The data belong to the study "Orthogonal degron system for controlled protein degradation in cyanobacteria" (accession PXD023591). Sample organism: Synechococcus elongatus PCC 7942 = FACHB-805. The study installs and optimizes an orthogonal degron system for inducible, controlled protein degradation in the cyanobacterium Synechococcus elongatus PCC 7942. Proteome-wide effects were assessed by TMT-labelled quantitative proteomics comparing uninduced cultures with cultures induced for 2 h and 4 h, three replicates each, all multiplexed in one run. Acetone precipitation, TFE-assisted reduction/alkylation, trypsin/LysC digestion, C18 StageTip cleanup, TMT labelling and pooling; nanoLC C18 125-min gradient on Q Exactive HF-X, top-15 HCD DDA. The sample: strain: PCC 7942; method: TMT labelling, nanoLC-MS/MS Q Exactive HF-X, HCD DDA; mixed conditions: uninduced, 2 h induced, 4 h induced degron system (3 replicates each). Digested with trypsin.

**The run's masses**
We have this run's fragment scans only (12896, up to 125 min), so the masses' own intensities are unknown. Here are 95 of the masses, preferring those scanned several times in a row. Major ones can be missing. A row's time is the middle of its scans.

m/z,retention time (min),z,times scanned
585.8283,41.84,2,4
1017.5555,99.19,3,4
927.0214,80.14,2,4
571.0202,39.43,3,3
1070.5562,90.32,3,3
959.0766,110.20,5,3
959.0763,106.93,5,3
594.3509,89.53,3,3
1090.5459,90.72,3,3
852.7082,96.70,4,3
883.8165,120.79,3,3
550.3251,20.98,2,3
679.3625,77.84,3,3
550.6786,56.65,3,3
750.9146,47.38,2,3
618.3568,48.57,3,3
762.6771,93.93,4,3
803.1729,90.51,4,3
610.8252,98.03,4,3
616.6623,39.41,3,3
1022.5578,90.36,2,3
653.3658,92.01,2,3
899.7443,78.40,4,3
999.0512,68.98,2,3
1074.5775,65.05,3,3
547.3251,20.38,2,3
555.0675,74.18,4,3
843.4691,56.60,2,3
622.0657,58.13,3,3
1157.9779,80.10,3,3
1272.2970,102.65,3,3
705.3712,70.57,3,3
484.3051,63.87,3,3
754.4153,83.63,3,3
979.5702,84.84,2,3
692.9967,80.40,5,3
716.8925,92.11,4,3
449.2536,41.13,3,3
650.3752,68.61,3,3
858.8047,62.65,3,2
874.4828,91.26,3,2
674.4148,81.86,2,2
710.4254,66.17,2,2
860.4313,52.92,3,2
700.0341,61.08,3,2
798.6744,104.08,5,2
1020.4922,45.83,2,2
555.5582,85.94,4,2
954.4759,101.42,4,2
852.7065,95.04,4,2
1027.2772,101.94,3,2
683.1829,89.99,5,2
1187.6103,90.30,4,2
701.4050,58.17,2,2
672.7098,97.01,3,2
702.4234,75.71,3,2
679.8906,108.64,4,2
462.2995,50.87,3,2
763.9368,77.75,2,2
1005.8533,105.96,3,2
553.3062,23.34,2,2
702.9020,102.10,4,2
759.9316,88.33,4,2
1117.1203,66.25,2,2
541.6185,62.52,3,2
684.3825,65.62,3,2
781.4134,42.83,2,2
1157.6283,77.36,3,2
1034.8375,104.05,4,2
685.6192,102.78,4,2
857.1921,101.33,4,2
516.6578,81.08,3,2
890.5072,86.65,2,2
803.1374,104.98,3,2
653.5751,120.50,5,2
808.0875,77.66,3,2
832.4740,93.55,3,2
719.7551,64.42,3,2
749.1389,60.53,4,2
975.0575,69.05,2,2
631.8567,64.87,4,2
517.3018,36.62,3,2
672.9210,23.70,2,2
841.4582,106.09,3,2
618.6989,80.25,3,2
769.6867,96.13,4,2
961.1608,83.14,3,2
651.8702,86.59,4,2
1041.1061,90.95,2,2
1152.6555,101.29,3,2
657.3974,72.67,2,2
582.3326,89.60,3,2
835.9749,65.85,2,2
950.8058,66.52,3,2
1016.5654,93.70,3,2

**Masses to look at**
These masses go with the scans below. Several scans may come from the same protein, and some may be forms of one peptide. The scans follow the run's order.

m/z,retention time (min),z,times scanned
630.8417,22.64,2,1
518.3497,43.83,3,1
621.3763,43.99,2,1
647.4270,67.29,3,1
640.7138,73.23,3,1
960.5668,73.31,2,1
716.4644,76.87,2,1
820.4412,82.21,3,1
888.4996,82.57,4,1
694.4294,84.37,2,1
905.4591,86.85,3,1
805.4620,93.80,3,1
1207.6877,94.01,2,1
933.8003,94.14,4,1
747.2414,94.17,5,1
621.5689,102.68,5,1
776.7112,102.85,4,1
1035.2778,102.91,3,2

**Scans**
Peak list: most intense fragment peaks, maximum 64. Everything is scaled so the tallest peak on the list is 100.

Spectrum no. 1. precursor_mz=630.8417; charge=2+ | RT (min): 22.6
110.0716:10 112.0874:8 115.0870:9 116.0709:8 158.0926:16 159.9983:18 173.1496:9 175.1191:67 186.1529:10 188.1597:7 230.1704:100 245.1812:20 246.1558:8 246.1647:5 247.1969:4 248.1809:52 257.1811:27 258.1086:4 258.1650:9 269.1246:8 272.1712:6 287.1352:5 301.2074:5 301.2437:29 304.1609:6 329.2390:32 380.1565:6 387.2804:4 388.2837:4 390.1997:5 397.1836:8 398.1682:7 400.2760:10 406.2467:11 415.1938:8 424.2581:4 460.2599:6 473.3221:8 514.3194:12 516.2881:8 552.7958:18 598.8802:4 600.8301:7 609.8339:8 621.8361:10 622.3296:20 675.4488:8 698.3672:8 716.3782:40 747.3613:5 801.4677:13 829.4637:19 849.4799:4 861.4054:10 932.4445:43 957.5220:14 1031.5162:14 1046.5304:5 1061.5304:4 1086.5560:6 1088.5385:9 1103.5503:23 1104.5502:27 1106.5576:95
Peak annotations:
230.1704  intact tag
175.1191  y1
932.4445  y8
716.3782  b5
329.2390  b1
301.2437  a1
622.3296  precursor-NH3²⁺
829.4637  b6
158.0926  y1-NH3
957.5220  b7
801.4677  a6
514.3194  b3
861.4054  y7
621.8361  precursor-H2O²⁺
400.2760  b2
415.1938  y3-NH3
112.0874  imm. R-NH3
698.3672  b5-H2O
1086.5560  b8
304.1609  y2
747.3613  y6
287.1352  y2-NH3
What it could be:
- (tmt)-VANDSIQER (confidence 98%)

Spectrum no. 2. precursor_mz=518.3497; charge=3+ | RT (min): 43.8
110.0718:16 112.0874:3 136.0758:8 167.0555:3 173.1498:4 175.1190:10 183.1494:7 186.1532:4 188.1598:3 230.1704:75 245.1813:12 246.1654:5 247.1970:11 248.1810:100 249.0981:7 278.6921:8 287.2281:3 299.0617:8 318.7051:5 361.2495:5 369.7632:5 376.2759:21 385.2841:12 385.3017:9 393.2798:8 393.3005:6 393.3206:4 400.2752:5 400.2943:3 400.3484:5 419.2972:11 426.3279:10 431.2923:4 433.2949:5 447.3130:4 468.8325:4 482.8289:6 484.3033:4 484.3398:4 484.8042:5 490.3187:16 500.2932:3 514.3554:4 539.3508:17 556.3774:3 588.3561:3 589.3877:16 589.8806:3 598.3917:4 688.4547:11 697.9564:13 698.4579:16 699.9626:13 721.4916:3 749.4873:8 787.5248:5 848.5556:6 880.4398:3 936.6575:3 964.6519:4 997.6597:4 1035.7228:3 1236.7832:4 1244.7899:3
Peak annotations:
230.1704  intact tag
376.2759  y1
539.3508  b3-NH3
490.3187  y2
589.3877  y3
688.4547  y4
278.6921  b3²⁺
749.4873  b5-NH3
482.8289  b7²⁺
848.5556  b6-NH3
400.2752  b2
787.5248  y5
433.2949  b6²⁺
318.7051  b4-NH3²⁺
964.6519  b7
997.6597  y7
936.6575  a7
556.3774  b3
112.0874  imm. R-NH3
What it could be:
- (tmt)-GLRPIVVVNK(tmt) (confidence 99%)

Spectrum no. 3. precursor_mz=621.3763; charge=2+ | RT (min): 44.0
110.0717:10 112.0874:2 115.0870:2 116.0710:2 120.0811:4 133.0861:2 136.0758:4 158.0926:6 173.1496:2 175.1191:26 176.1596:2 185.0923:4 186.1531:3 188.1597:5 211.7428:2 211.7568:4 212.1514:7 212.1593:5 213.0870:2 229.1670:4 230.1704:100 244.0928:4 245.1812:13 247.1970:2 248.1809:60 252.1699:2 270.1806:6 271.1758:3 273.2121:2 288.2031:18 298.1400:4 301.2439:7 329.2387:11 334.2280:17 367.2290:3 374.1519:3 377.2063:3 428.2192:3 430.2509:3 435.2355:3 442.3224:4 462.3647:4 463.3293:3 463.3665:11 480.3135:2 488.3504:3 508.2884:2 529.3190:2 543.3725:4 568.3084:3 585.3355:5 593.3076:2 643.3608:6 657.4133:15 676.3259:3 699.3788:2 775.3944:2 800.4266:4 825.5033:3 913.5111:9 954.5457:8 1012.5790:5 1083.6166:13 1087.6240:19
Peak annotations:
230.1704  intact tag
175.1191  y1
288.2031  y2
657.4133  b4
329.2387  b1
913.5111  y8
954.5457  b7
301.2439  a1
158.0926  y1-NH3
585.3355  y5
442.3224  b2
298.1400  internal PAE
800.4266  y7
543.3725  b3
271.1758  y2-NH3
568.3084  y5-NH3
825.5033  b6
699.3788  y6
112.0874  imm. R-NH3
What it could be:
- (tmt)-VLTNPAEIR (confidence 99%)

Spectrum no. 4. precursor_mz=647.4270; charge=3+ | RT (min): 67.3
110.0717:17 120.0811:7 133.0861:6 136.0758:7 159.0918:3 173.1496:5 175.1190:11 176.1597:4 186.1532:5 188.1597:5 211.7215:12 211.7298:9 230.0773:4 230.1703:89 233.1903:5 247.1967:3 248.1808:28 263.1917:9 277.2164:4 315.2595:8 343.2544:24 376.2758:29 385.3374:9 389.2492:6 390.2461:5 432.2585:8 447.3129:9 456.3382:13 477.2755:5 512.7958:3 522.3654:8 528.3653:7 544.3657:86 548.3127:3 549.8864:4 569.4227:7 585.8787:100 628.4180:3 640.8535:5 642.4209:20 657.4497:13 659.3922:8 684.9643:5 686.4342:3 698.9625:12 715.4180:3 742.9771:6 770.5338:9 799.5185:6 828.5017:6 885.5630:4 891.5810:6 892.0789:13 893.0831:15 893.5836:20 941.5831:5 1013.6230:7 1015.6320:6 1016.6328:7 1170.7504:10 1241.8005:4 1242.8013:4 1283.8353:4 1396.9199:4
Peak annotations:
585.8787  b6²⁺
230.1703  intact tag
544.3657  y3
376.2758  y1
343.2544  b1
642.4209  b7²⁺
657.4497  y4
456.3382  b2
698.9625  b8²⁺
1170.7504  b6
770.5338  y5
447.3129  y2
315.2595  a1
569.4227  b3
528.3653  b5²⁺
742.9771  y9²⁺
799.5185  y10²⁺
885.5630  y6
1283.8353  b7
1396.9199  b8
715.4180  internal LK(tmt)ED
686.4342  y8²⁺
What it could be:
- (tmt)-LILK(tmt)EDIIPAK(tmt) (confidence 99%)

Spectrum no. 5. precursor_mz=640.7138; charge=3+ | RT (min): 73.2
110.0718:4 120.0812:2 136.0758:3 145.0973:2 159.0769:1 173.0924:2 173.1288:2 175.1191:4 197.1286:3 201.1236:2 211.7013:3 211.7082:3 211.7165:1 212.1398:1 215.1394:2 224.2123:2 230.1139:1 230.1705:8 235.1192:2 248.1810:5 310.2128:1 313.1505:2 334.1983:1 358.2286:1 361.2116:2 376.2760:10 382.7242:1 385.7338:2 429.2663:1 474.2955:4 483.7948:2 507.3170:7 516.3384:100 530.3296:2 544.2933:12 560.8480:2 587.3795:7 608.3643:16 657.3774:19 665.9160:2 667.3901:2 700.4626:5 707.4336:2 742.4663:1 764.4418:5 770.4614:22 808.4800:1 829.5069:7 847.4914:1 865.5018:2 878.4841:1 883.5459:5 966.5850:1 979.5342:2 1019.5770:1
Peak annotations:
770.4614  b5
657.3774  b4
608.3643  y3
544.2933  b3
376.2760  y1
230.1705  intact tag
507.3170  y2
883.5459  b6
865.5018  y6
707.4336  y4
966.5850  b7-H2O
847.4914  y6-H2O
230.1139  internal TAG
429.2663  b2
742.4663  a5
358.2286  b1
808.4800  y5
1019.5770  y8-H2O
What it could be:
- (tmt)-QADLLITAGTVTMK(tmt) (confidence 99%)

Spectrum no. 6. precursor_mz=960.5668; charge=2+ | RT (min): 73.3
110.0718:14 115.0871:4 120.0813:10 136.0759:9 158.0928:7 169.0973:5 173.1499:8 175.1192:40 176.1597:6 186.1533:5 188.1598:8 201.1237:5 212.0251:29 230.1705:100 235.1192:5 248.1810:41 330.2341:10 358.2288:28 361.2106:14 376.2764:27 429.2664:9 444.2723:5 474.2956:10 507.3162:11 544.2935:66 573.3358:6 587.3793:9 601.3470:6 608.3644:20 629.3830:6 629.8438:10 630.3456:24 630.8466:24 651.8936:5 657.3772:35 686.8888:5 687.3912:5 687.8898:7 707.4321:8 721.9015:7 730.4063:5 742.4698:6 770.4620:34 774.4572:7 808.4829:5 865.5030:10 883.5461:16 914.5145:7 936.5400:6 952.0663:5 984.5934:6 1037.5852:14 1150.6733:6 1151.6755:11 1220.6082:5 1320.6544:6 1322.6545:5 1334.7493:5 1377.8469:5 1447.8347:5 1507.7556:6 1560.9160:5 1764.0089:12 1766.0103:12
Same neutral mass as scan 5, in a different charge state and at about the same time. The peaks in common include that scan's b5, b6, y1, y2, y3, y4, y5 and y6.
Peak annotations:
230.1705  intact tag
544.2935  b3
657.3772  b4
770.4620  b5
358.2288  b1
376.2764  y1
608.3644  y3
883.5461  b6
1037.5852  y8
507.3162  y2
865.5030  y6
330.2341  a1
429.2664  b2
707.4321  y4
1150.6733  y9
936.5400  y7
984.5934  b7
629.3830  a4
742.4698  a5
808.4829  y5
What it could be:
- (tmt)-QADLLITAGTVTMK(tmt) (confidence 99%)

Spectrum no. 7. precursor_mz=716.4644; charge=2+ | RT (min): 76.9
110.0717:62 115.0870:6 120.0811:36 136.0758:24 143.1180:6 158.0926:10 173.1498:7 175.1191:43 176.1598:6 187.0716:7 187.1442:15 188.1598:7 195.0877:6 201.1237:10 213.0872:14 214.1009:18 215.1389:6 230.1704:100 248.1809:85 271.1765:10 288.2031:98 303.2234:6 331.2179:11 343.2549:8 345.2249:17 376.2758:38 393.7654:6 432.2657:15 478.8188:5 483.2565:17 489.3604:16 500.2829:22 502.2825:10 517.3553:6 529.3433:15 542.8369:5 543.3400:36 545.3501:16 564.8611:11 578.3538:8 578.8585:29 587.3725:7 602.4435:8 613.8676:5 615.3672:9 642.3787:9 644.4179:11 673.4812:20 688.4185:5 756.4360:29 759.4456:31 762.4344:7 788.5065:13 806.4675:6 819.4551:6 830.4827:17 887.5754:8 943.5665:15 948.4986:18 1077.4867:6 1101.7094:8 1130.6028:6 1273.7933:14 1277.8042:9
Peak annotations:
230.1704  intact tag
376.2758  y1
759.4456  b5
673.4812  y4
830.4827  b6
489.3604  y2
545.3501  b3
432.2657  b2
943.5665  b7
788.5065  y5
331.2179  b1
644.4179  b4
1101.7094  y8
602.4435  y3
887.5754  y6
303.2234  a1
517.3553  a3
What it could be:
- (tmt)-TTLVDALLK(tmt) (confidence 99%)

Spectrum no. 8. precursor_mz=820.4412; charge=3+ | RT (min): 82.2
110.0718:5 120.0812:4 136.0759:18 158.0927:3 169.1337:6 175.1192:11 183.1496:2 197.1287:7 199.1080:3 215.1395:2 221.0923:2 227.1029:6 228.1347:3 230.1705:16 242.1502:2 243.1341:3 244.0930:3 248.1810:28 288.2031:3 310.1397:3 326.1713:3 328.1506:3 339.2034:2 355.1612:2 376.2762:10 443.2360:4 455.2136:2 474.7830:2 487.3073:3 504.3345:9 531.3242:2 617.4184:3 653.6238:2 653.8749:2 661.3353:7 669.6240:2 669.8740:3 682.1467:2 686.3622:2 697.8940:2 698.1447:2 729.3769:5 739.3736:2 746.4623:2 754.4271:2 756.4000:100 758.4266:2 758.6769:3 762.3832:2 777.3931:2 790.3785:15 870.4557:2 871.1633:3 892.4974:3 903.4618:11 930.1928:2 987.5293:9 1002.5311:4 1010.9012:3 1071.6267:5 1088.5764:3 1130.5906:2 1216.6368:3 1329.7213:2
Peak annotations:
230.1705  intact tag
790.3785  b6
175.1192  y1
903.4618  b7
987.5293  y8
661.3353  b5
1002.5311  b8
1216.6368  y10
1088.5764  y9
158.0927  y1-NH3
1329.7213  y11
1130.5906  b9
777.3931  y6
762.3832  a6
What it could be:
- (tmt)-SATGDELVQLQTPIQMTLER (confidence 99%)

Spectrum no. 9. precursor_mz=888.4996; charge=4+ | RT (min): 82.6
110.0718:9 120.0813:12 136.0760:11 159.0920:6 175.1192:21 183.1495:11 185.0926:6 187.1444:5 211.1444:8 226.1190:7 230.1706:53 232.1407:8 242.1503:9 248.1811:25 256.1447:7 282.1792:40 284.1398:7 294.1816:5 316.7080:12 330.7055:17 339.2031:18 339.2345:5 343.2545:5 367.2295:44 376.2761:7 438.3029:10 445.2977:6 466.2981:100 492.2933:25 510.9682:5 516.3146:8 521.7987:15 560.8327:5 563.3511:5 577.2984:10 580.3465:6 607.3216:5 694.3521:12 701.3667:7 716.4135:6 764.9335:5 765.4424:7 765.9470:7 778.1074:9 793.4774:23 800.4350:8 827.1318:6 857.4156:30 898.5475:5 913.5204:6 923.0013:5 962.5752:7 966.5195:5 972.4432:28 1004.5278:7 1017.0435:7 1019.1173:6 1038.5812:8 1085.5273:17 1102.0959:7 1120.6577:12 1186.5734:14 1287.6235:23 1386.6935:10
Peak annotations:
466.2981  b2
230.1706  intact tag
367.2295  b1
282.1792  b3²⁺
857.4156  y7
972.4432  y8
492.2933  y4
1287.6235  y11
793.4774  b11²⁺
175.1192  y1
339.2031  internal PLQ
330.7055  b4²⁺
1085.5273  y9
521.7987  b8²⁺
1186.5734  y10
120.0813  imm. F
694.3521  y6
183.1495  internal PI-CO
136.0760  imm. Y
577.2984  internal PPPIGD
1386.6935  y12
438.3029  a2
242.1503  internal LQ
110.0718  imm. H
211.1444  internal PI
232.1407  y2
962.5752  b14²⁺
445.2977  internal SK(tmt)
580.3465  internal PLQLQ
1019.1173  b15²⁺
563.3511  b3
339.2345  a1
898.5475  b13²⁺
294.1816  internal VPP
607.3216  y5
What it could be:
- (tmt)-HVPPPIGDVSK(tmt)PLQLQVTTLDYSDFLGR (confidence 99%)

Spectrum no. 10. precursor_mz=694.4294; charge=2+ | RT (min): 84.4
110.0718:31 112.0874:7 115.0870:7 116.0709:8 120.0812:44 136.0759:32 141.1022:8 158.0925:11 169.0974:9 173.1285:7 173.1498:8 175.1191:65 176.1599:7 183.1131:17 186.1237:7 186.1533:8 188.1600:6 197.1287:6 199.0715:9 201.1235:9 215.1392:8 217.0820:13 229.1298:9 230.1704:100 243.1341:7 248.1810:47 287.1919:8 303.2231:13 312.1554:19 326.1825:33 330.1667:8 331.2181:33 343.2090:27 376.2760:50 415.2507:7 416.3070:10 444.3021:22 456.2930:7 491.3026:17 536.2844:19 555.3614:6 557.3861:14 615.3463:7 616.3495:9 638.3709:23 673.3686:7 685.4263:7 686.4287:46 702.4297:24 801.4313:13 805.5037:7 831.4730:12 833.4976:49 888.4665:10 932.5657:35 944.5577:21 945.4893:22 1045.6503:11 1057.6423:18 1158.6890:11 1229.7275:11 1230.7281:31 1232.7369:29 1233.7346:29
Peak annotations:
230.1704  intact tag
175.1191  y1
833.4976  b5
686.4287  b4
120.0812  imm. F
932.5657  b6
326.1825  y3-NH3
331.2181  b1
343.2090  y3
702.4297  y6
444.3021  b2
944.5577  y8
1057.6423  y9
557.3861  b3
303.2231  a1
831.4730  y7
158.0925  y1-NH3
1045.6503  b7
416.3070  a2
169.0974  internal PA
229.1298  y2-NH3
141.1022  internal PA-CO
215.1392  internal LE-CO
456.2930  y4
112.0874  imm. R-NH3
685.4263  precursor-H2O²⁺
243.1341  internal LE
805.5037  a5
555.3614  y5
What it could be:
- (tmt)-TILEFVIPAR (confidence 99%)

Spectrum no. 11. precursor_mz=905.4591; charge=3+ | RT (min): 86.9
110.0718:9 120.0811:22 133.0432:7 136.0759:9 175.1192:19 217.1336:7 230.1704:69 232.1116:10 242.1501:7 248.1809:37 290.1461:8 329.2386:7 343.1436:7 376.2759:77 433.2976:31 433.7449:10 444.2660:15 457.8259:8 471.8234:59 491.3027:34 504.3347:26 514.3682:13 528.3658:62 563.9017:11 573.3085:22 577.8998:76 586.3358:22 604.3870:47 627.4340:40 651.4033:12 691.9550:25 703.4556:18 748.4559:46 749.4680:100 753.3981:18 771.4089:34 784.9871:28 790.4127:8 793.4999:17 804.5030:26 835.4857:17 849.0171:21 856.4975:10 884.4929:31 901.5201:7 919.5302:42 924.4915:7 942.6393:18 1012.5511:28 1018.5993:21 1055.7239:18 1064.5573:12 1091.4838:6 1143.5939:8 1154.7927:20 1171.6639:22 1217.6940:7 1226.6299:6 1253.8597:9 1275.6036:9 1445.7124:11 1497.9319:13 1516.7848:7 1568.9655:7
Peak annotations:
376.2759  y1
230.1704  intact tag
748.4559  y5
771.4089  b5
433.2976  y2
884.4929  b6
1012.5511  b7
504.3347  y3
120.0811  imm. F
573.3085  b3
753.3981  b5-H2O
835.4857  y6
444.2660  b2
1064.5573  y8
651.4033  y4
856.4975  a6
1143.5939  b8
133.0432  imm. C(cam)
329.2386  b1
1226.6299  b9-H2O
What it could be:
- (tmt)-VDEPTLQMTFC(cam)VNDSPFAGK(tmt) (confidence 99%)
Probably mixed in: (tmt)-LK(tmt)LEIVVEDAQVDTVIDK(tmt) (3+), giving y2 491.3027, y3 604.3870, y4 703.4556, y5 804.5030, y6 919.5302, b4 942.6393, y7 1018.5993, b5 1055.7239, b6 1154.7927, y9 1217.6940, b7 1253.8597, b9 1497.9319, b10 1568.9655

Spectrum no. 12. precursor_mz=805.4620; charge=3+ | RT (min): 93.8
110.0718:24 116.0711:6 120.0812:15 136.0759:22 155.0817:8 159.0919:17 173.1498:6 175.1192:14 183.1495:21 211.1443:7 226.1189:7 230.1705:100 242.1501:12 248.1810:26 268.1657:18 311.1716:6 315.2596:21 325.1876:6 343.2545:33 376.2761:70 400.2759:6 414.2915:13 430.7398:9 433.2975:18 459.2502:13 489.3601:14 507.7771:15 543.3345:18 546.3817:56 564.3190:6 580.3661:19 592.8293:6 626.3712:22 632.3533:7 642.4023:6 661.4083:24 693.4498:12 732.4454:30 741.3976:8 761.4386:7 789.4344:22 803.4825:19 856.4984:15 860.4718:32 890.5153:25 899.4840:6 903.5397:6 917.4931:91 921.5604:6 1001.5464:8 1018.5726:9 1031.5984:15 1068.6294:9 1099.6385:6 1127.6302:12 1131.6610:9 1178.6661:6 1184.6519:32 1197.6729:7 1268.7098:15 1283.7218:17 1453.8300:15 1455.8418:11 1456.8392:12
Peak annotations:
230.1705  intact tag
917.4931  b7
376.2761  y1
546.3817  y3
343.2545  b1
1184.6519  b10
860.4718  b6
732.4454  y5
890.5153  y7
661.4083  y4
789.4344  b5
136.0759  imm. Y
626.3712  b4
183.1495  internal PL-CO
315.2596  a1
803.4825  y6
268.1657  internal GPL
1283.7218  b11
489.3601  y2
1127.6302  b9
242.1501  internal LQ
1131.6610  y9
1018.5726  y8
155.0817  internal GP
1001.5464  y8-NH3
226.1189  internal AGP
761.4386  a5
211.1443  internal PL
400.2759  b2
325.1876  internal GPLG
899.4840  b7-H2O
1099.6385  a9
What it could be:
- (tmt)-IGPEYAGPLGVLQSAADGLK(tmt) (confidence 99%)
Probably mixed in: (tmt)-IAEFDILFGK(tmt) (2+), giving b2 414.2915, y2 433.2975, b3 543.3345, y3 580.3661, y4 693.4498, y6 921.5604, b7 1031.5984, y7 1068.6294, b8 1178.6661, y8 1197.6729, y9 1268.7098

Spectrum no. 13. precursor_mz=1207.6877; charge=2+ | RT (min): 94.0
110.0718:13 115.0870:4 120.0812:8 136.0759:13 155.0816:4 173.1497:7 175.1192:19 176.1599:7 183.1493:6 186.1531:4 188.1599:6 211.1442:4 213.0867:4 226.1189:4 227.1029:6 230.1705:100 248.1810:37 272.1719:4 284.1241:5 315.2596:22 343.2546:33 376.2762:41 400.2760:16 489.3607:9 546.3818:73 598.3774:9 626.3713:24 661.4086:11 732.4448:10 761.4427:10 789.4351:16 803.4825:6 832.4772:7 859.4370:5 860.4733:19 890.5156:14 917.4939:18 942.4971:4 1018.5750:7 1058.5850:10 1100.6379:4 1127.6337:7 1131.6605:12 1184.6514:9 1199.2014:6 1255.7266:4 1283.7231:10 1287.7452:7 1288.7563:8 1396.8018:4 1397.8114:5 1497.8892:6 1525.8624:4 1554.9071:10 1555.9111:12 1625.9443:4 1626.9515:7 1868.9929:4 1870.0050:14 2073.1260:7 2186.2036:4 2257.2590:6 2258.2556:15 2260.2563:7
The same neutral mass as scan 12, in a different charge state and at about the same time. Recurring here: scan 12's y2, y3, y4, y5, y6, y7, y8 and y9.
Peak annotations:
230.1705  intact tag
546.3818  y3
376.2762  y1
343.2546  b1
626.3713  b4
315.2596  a1
860.4733  b6
917.4939  b7
400.2760  b2
789.4351  b5
890.5156  y7
136.0759  imm. Y
1131.6605  y9
1555.9111  y14 isotope
661.4086  y4
1554.9071  y14
732.4448  y5
1283.7231  b11
761.4427  a5
1184.6514  b10
489.3607  y2
598.3774  a4
1288.7563  y11 isotope
1018.5750  y8
1287.7452  y11
1626.9515  y15 isotope
832.4772  a6
1127.6337  b9
1497.8892  y13
227.1029  internal PE
803.4825  y6
183.1493  internal PL-CO
1397.8114  b12 isotope
284.1241  internal GPE
1396.8018  b12
155.0816  internal GP
1868.9929  b17
211.1442  internal PL
1625.9443  y15
226.1189  internal AGP
1255.7266  a11
What it could be:
- (tmt)-IGPEYAGPLGVLQSAADGLK(tmt) (confidence 99%)

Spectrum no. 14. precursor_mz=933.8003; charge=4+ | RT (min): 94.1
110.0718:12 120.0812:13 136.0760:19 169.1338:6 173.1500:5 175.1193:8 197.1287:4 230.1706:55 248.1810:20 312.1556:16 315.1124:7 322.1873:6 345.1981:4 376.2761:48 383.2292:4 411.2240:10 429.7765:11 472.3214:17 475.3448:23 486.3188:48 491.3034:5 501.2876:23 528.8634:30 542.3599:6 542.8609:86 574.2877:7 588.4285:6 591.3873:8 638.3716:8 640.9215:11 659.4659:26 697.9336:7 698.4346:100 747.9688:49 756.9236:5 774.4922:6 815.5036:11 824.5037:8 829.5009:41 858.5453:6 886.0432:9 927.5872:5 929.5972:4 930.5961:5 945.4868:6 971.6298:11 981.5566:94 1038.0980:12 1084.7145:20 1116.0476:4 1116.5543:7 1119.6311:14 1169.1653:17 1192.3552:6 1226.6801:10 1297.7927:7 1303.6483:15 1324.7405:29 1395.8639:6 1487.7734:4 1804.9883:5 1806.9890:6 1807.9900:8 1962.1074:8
Peak annotations:
698.4346  b9²⁺
981.5566  y16²⁺
542.8609  b6²⁺
230.1706  intact tag
747.9688  b10²⁺
486.3188  b5²⁺
376.2761  y1
829.5009  b11²⁺
1324.7405  y22²⁺
659.4659  y4
501.2876  b3
475.3448  y2
1084.7145  b6
136.0760  imm. Y
1169.1653  y19²⁺
312.1556  internal PVD
1119.6311  y18²⁺
1038.0980  y17²⁺
815.5036  y13-H2O²⁺
971.6298  b5
429.7765  b4²⁺
640.9215  b8²⁺
411.2240  internal PVDV
1226.6801  y20²⁺
886.0432  b12²⁺
824.5037  y13²⁺
591.3873  b7²⁺
1962.1074  y16
574.2877  internal PVDVY
1297.7927  y10
315.1124  internal PGC(cam)
774.4922  y5
1395.8639  b9
169.1338  internal PV-CO
588.4285  y3
858.5453  b4
197.1287  internal PV
What it could be:
- (tmt)-GVDK(tmt)LLPVDVYIPGC(cam)PPRPEAIIDAIVK(tmt) (confidence 99%)

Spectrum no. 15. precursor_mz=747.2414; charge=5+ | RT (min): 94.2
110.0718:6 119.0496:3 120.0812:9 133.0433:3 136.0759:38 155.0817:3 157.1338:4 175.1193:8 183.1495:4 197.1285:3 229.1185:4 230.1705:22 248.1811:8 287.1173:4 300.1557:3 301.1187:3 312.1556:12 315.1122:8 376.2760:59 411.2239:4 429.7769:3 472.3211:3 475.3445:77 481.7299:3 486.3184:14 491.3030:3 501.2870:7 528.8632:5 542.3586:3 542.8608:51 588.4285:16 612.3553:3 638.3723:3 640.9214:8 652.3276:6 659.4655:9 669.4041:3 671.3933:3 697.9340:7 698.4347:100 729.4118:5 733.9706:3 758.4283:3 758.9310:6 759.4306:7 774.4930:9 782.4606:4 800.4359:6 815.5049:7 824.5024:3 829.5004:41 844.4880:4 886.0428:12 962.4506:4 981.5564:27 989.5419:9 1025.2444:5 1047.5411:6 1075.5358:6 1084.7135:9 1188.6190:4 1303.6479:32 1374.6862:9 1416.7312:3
Same neutral mass as scan 14, in a different charge state and at about the same time. Shared peaks include that scan's b12²⁺, y1, y2, y3, y4, y5, y13²⁺ and y16²⁺.
Peak annotations:
698.4347  b9²⁺
475.3445  y2
376.2760  y1
542.8608  b6²⁺
829.5004  b11²⁺
136.0759  imm. Y
981.5564  y16²⁺
230.1705  intact tag
588.4285  y3
486.3184  b5²⁺
312.1556  internal PVD
886.0428  b12²⁺
659.4655  y4
1084.7135  b6
774.4930  y5
640.9214  b8²⁺
315.1122  internal PGC(cam)
815.5049  y13-H2O²⁺
501.2870  b3
1025.2444  b24³⁺
229.1185  internal ID
411.2239  internal PVDV
824.5024  y13²⁺
197.1285  internal PV
133.0433  imm. C(cam)
155.0817  internal PG
300.1557  internal IDA
429.7769  b4²⁺
What it could be:
- (tmt)-GVDK(tmt)LLPVDVYIPGC(cam)PPRPEAIIDAIVK(tmt) (confidence 99%)

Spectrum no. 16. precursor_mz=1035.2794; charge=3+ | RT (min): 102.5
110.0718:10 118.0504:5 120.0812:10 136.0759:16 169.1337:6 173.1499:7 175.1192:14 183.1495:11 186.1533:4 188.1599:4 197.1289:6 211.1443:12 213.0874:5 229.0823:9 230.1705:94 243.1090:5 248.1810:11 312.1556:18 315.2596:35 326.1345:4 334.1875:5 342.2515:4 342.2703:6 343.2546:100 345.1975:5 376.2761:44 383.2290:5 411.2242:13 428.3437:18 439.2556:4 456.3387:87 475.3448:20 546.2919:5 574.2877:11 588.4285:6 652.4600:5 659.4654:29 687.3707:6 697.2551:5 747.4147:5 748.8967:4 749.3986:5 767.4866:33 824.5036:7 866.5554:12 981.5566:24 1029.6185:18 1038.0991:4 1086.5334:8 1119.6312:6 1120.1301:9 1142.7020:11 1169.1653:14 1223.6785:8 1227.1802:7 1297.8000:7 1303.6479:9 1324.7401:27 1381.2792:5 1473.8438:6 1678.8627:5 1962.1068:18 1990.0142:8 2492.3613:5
Relative to scan 15, this peptide measures about 628.35 Da lighter. Shared peaks include that scan's y1, y2, y3, y4, y13²⁺ and y16²⁺.
Peak annotations:
343.2546  b1
230.1705  intact tag
456.3387  b2
376.2761  y1
315.2596  a1
767.4866  b5
659.4654  y4
1324.7401  y22²⁺
981.5566  y16²⁺
475.3448  y2
1029.6185  b7
312.1556  internal PVD
428.3437  a2
1962.1068  y16
136.0759  imm. Y
1169.1653  y19²⁺
411.2242  internal PVDV
211.1443  internal LP
866.5554  b6
183.1495  internal LP-CO
1142.7020  b8
574.2877  internal PVDVY
1120.1301  y18²⁺ isotope
824.5036  y13²⁺
1297.8000  y10
687.3707  internal PVDVYI
169.1337  internal PV-CO
588.4285  y3
197.1289  internal PV
1119.6312  y18²⁺
652.4600  b4
1381.2792  y23²⁺
1038.0991  y17²⁺
What it could be:
- (tmt)-LLPVDVYIPGC(cam)PPRPEAIIDAIVK(tmt) (confidence 99%)

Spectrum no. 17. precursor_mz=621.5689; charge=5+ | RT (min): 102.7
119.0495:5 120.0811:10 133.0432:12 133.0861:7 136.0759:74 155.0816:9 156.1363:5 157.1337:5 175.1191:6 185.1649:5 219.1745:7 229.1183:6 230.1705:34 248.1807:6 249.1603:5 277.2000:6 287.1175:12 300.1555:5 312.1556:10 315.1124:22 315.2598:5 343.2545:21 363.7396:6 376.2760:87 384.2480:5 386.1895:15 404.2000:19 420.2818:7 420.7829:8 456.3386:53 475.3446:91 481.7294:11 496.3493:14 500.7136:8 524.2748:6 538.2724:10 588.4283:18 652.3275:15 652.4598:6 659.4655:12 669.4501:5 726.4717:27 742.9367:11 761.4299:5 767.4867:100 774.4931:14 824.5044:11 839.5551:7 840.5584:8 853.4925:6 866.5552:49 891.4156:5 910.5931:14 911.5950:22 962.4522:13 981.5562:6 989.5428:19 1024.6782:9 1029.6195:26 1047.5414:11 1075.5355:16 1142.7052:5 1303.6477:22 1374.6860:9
The same neutral mass as scan 16, at another charge and at about the same time. Shared peaks include scan 16's b7, b8, y1, y2, y3, y4, y13²⁺ and y16²⁺.
Peak annotations:
767.4867  b5
475.3446  y2
376.2760  y1
136.0759  imm. Y
456.3386  b2
866.5552  b6
230.1705  intact tag
1029.6195  b7
315.1124  internal PGC(cam)
343.2545  b1
588.4283  y3
774.4931  y5
659.4655  y4
133.0432  imm. C(cam)
824.5044  y13²⁺
312.1556  internal PVD
155.0816  internal PG
981.5562  y16²⁺
652.4598  b4
229.1183  internal ID
315.2598  a1
300.1555  internal IDA
1142.7052  b8
What it could be:
- (tmt)-LLPVDVYIPGC(cam)PPRPEAIIDAIVK(tmt) (confidence 99%)

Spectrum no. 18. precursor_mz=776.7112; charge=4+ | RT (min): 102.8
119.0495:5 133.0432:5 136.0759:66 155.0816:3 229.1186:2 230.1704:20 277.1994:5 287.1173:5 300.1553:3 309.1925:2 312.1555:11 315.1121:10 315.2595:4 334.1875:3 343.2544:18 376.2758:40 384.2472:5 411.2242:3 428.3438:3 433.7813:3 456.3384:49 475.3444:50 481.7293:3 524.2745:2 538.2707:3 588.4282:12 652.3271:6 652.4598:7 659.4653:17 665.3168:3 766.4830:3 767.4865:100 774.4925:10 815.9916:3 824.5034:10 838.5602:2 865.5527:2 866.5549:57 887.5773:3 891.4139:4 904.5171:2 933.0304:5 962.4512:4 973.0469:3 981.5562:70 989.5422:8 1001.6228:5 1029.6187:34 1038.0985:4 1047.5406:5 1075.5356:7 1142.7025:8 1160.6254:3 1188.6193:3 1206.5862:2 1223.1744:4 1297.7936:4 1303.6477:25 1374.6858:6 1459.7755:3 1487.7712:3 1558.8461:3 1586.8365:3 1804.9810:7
Same neutral mass as scan 16, at another charge and at about the same time. Recurring here: that scan's y1, y2, y3, y4, y10, y13²⁺, y16²⁺ and y17²⁺.
Peak annotations:
767.4865  b5
981.5562  y16²⁺
136.0759  imm. Y
866.5549  b6
475.3444  y2
456.3384  b2
376.2758  y1
1029.6187  b7
230.1704  intact tag
343.2544  b1
659.4653  y4
588.4282  y3
312.1555  internal PVD
774.4925  y5
315.1121  internal PGC(cam)
824.5034  y13²⁺
1142.7025  b8
652.4598  b4
933.0304  y15²⁺
1001.6228  a7
133.0432  imm. C(cam)
315.2595  a1
1038.0985  y17²⁺
1297.7936  y10
1223.1744  b20²⁺
155.0816  internal PG
665.3168  internal PGC(cam)PPR
428.3438  a2
973.0469  y16-NH3²⁺
815.9916  y13-NH3²⁺
411.2242  internal PVDV
300.1553  internal IDA
887.5773  y6
229.1186  internal ID
838.5602  a6
904.5171  y14²⁺
What it could be:
- (tmt)-LLPVDVYIPGC(cam)PPRPEAIIDAIVK(tmt) (confidence 99%)

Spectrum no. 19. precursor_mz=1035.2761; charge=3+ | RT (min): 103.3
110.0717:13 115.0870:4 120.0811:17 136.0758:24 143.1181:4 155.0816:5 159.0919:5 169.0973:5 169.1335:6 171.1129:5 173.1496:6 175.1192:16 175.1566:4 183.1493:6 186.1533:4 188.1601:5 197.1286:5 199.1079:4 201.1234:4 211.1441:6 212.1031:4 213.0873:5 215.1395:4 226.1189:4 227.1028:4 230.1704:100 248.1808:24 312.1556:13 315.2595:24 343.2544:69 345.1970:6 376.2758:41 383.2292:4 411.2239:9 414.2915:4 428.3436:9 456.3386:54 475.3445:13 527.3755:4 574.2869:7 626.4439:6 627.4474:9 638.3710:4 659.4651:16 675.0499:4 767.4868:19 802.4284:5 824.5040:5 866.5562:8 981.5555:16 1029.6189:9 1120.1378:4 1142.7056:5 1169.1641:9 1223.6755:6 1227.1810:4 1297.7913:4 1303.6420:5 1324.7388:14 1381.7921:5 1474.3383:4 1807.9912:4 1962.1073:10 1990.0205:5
The same neutral mass as scan 17, in a different charge state. Recurring here: that scan's b6, b7, b8, y1, y2, y4, y13²⁺ and y16²⁺.
Peak annotations:
230.1704  intact tag
343.2544  b1
456.3386  b2
376.2758  y1
136.0758  imm. Y
315.2595  a1
767.4868  b5
659.4651  y4
981.5555  y16²⁺
1324.7388  y22²⁺
312.1556  internal PVD
475.3445  y2
1962.1073  y16
1169.1641  y19²⁺
428.3436  a2
411.2239  internal PVDV
1029.6189  b7
866.5562  b6
574.2869  internal PVDVY
183.1493  internal LP-CO
169.1335  internal PV-CO
211.1441  internal LP
197.1286  internal PV
1142.7056  b8
155.0816  internal PG
824.5040  y13²⁺
227.1028  internal PE
1297.7913  y10
199.1079  internal PE-CO
What it could be:
- (tmt)-LLPVDVYIPGC(cam)PPRPEAIIDAIVK(tmt) (confidence 90%)

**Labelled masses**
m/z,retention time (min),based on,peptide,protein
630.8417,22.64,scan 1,(tmt)-VANDSIQER,ndhK
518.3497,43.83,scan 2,(tmt)-GLRPIVVVNK(tmt),bipA
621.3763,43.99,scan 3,(tmt)-VLTNPAEIR,ndhK
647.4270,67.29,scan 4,(tmt)-LILK(tmt)EDIIPAK(tmt),ndhA
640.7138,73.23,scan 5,(tmt)-QADLLITAGTVTMK(tmt),ndhK
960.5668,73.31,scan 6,(tmt)-QADLLITAGTVTMK(tmt),ndhK
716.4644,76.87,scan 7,(tmt)-TTLVDALLK(tmt),bipA
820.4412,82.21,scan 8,(tmt)-SATGDELVQLQTPIQMTLER,bipA
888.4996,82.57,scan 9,(tmt)-HVPPPIGDVSK(tmt)PLQLQVTTLDYSDFLGR,bipA
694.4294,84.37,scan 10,(tmt)-TILEFVIPAR,bipA
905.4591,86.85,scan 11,(tmt)-VDEPTLQMTFC(cam)VNDSPFAGK(tmt),bipA
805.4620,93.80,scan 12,(tmt)-IGPEYAGPLGVLQSAADGLK(tmt),ndhA
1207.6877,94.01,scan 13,(tmt)-IGPEYAGPLGVLQSAADGLK(tmt),ndhA
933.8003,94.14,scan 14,(tmt)-GVDK(tmt)LLPVDVYIPGC(cam)PPRPEAIIDAIVK(tmt),ndhK
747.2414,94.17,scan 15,(tmt)-GVDK(tmt)LLPVDVYIPGC(cam)PPRPEAIIDAIVK(tmt),ndhK
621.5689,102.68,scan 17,(tmt)-LLPVDVYIPGC(cam)PPRPEAIIDAIVK(tmt),ndhK
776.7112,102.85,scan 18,(tmt)-LLPVDVYIPGC(cam)PPRPEAIIDAIVK(tmt),ndhK
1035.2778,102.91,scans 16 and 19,(tmt)-LLPVDVYIPGC(cam)PPRPEAIIDAIVK(tmt),ndhK

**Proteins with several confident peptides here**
- Scans 1, 3, 5, 6, 14, 15, 16, 17, 18 and 19: 5 peptides of NAD(P)H-quinone oxidoreductase subunit K (ndhK, Q31P08). These scans cover residues 2-10, 80-93, 134-161 and 166-174 of its 235 residues.
- Scans 2, 7, 8, 9, 10 and 11: 6 peptides of Large ribosomal subunit assembly factor BipA (bipA, Q31N14). These scans cover residues 19-27, 120-129, 193-220, 302-321, 437-446 and 547-566 of its 597 residues.
- Scans 4, 12 and 13: 2 peptides of NAD(P)H-quinone oxidoreductase subunit 1 (ndhA, Q31NJ6). These scans cover residues 63-93 of its 372 residues.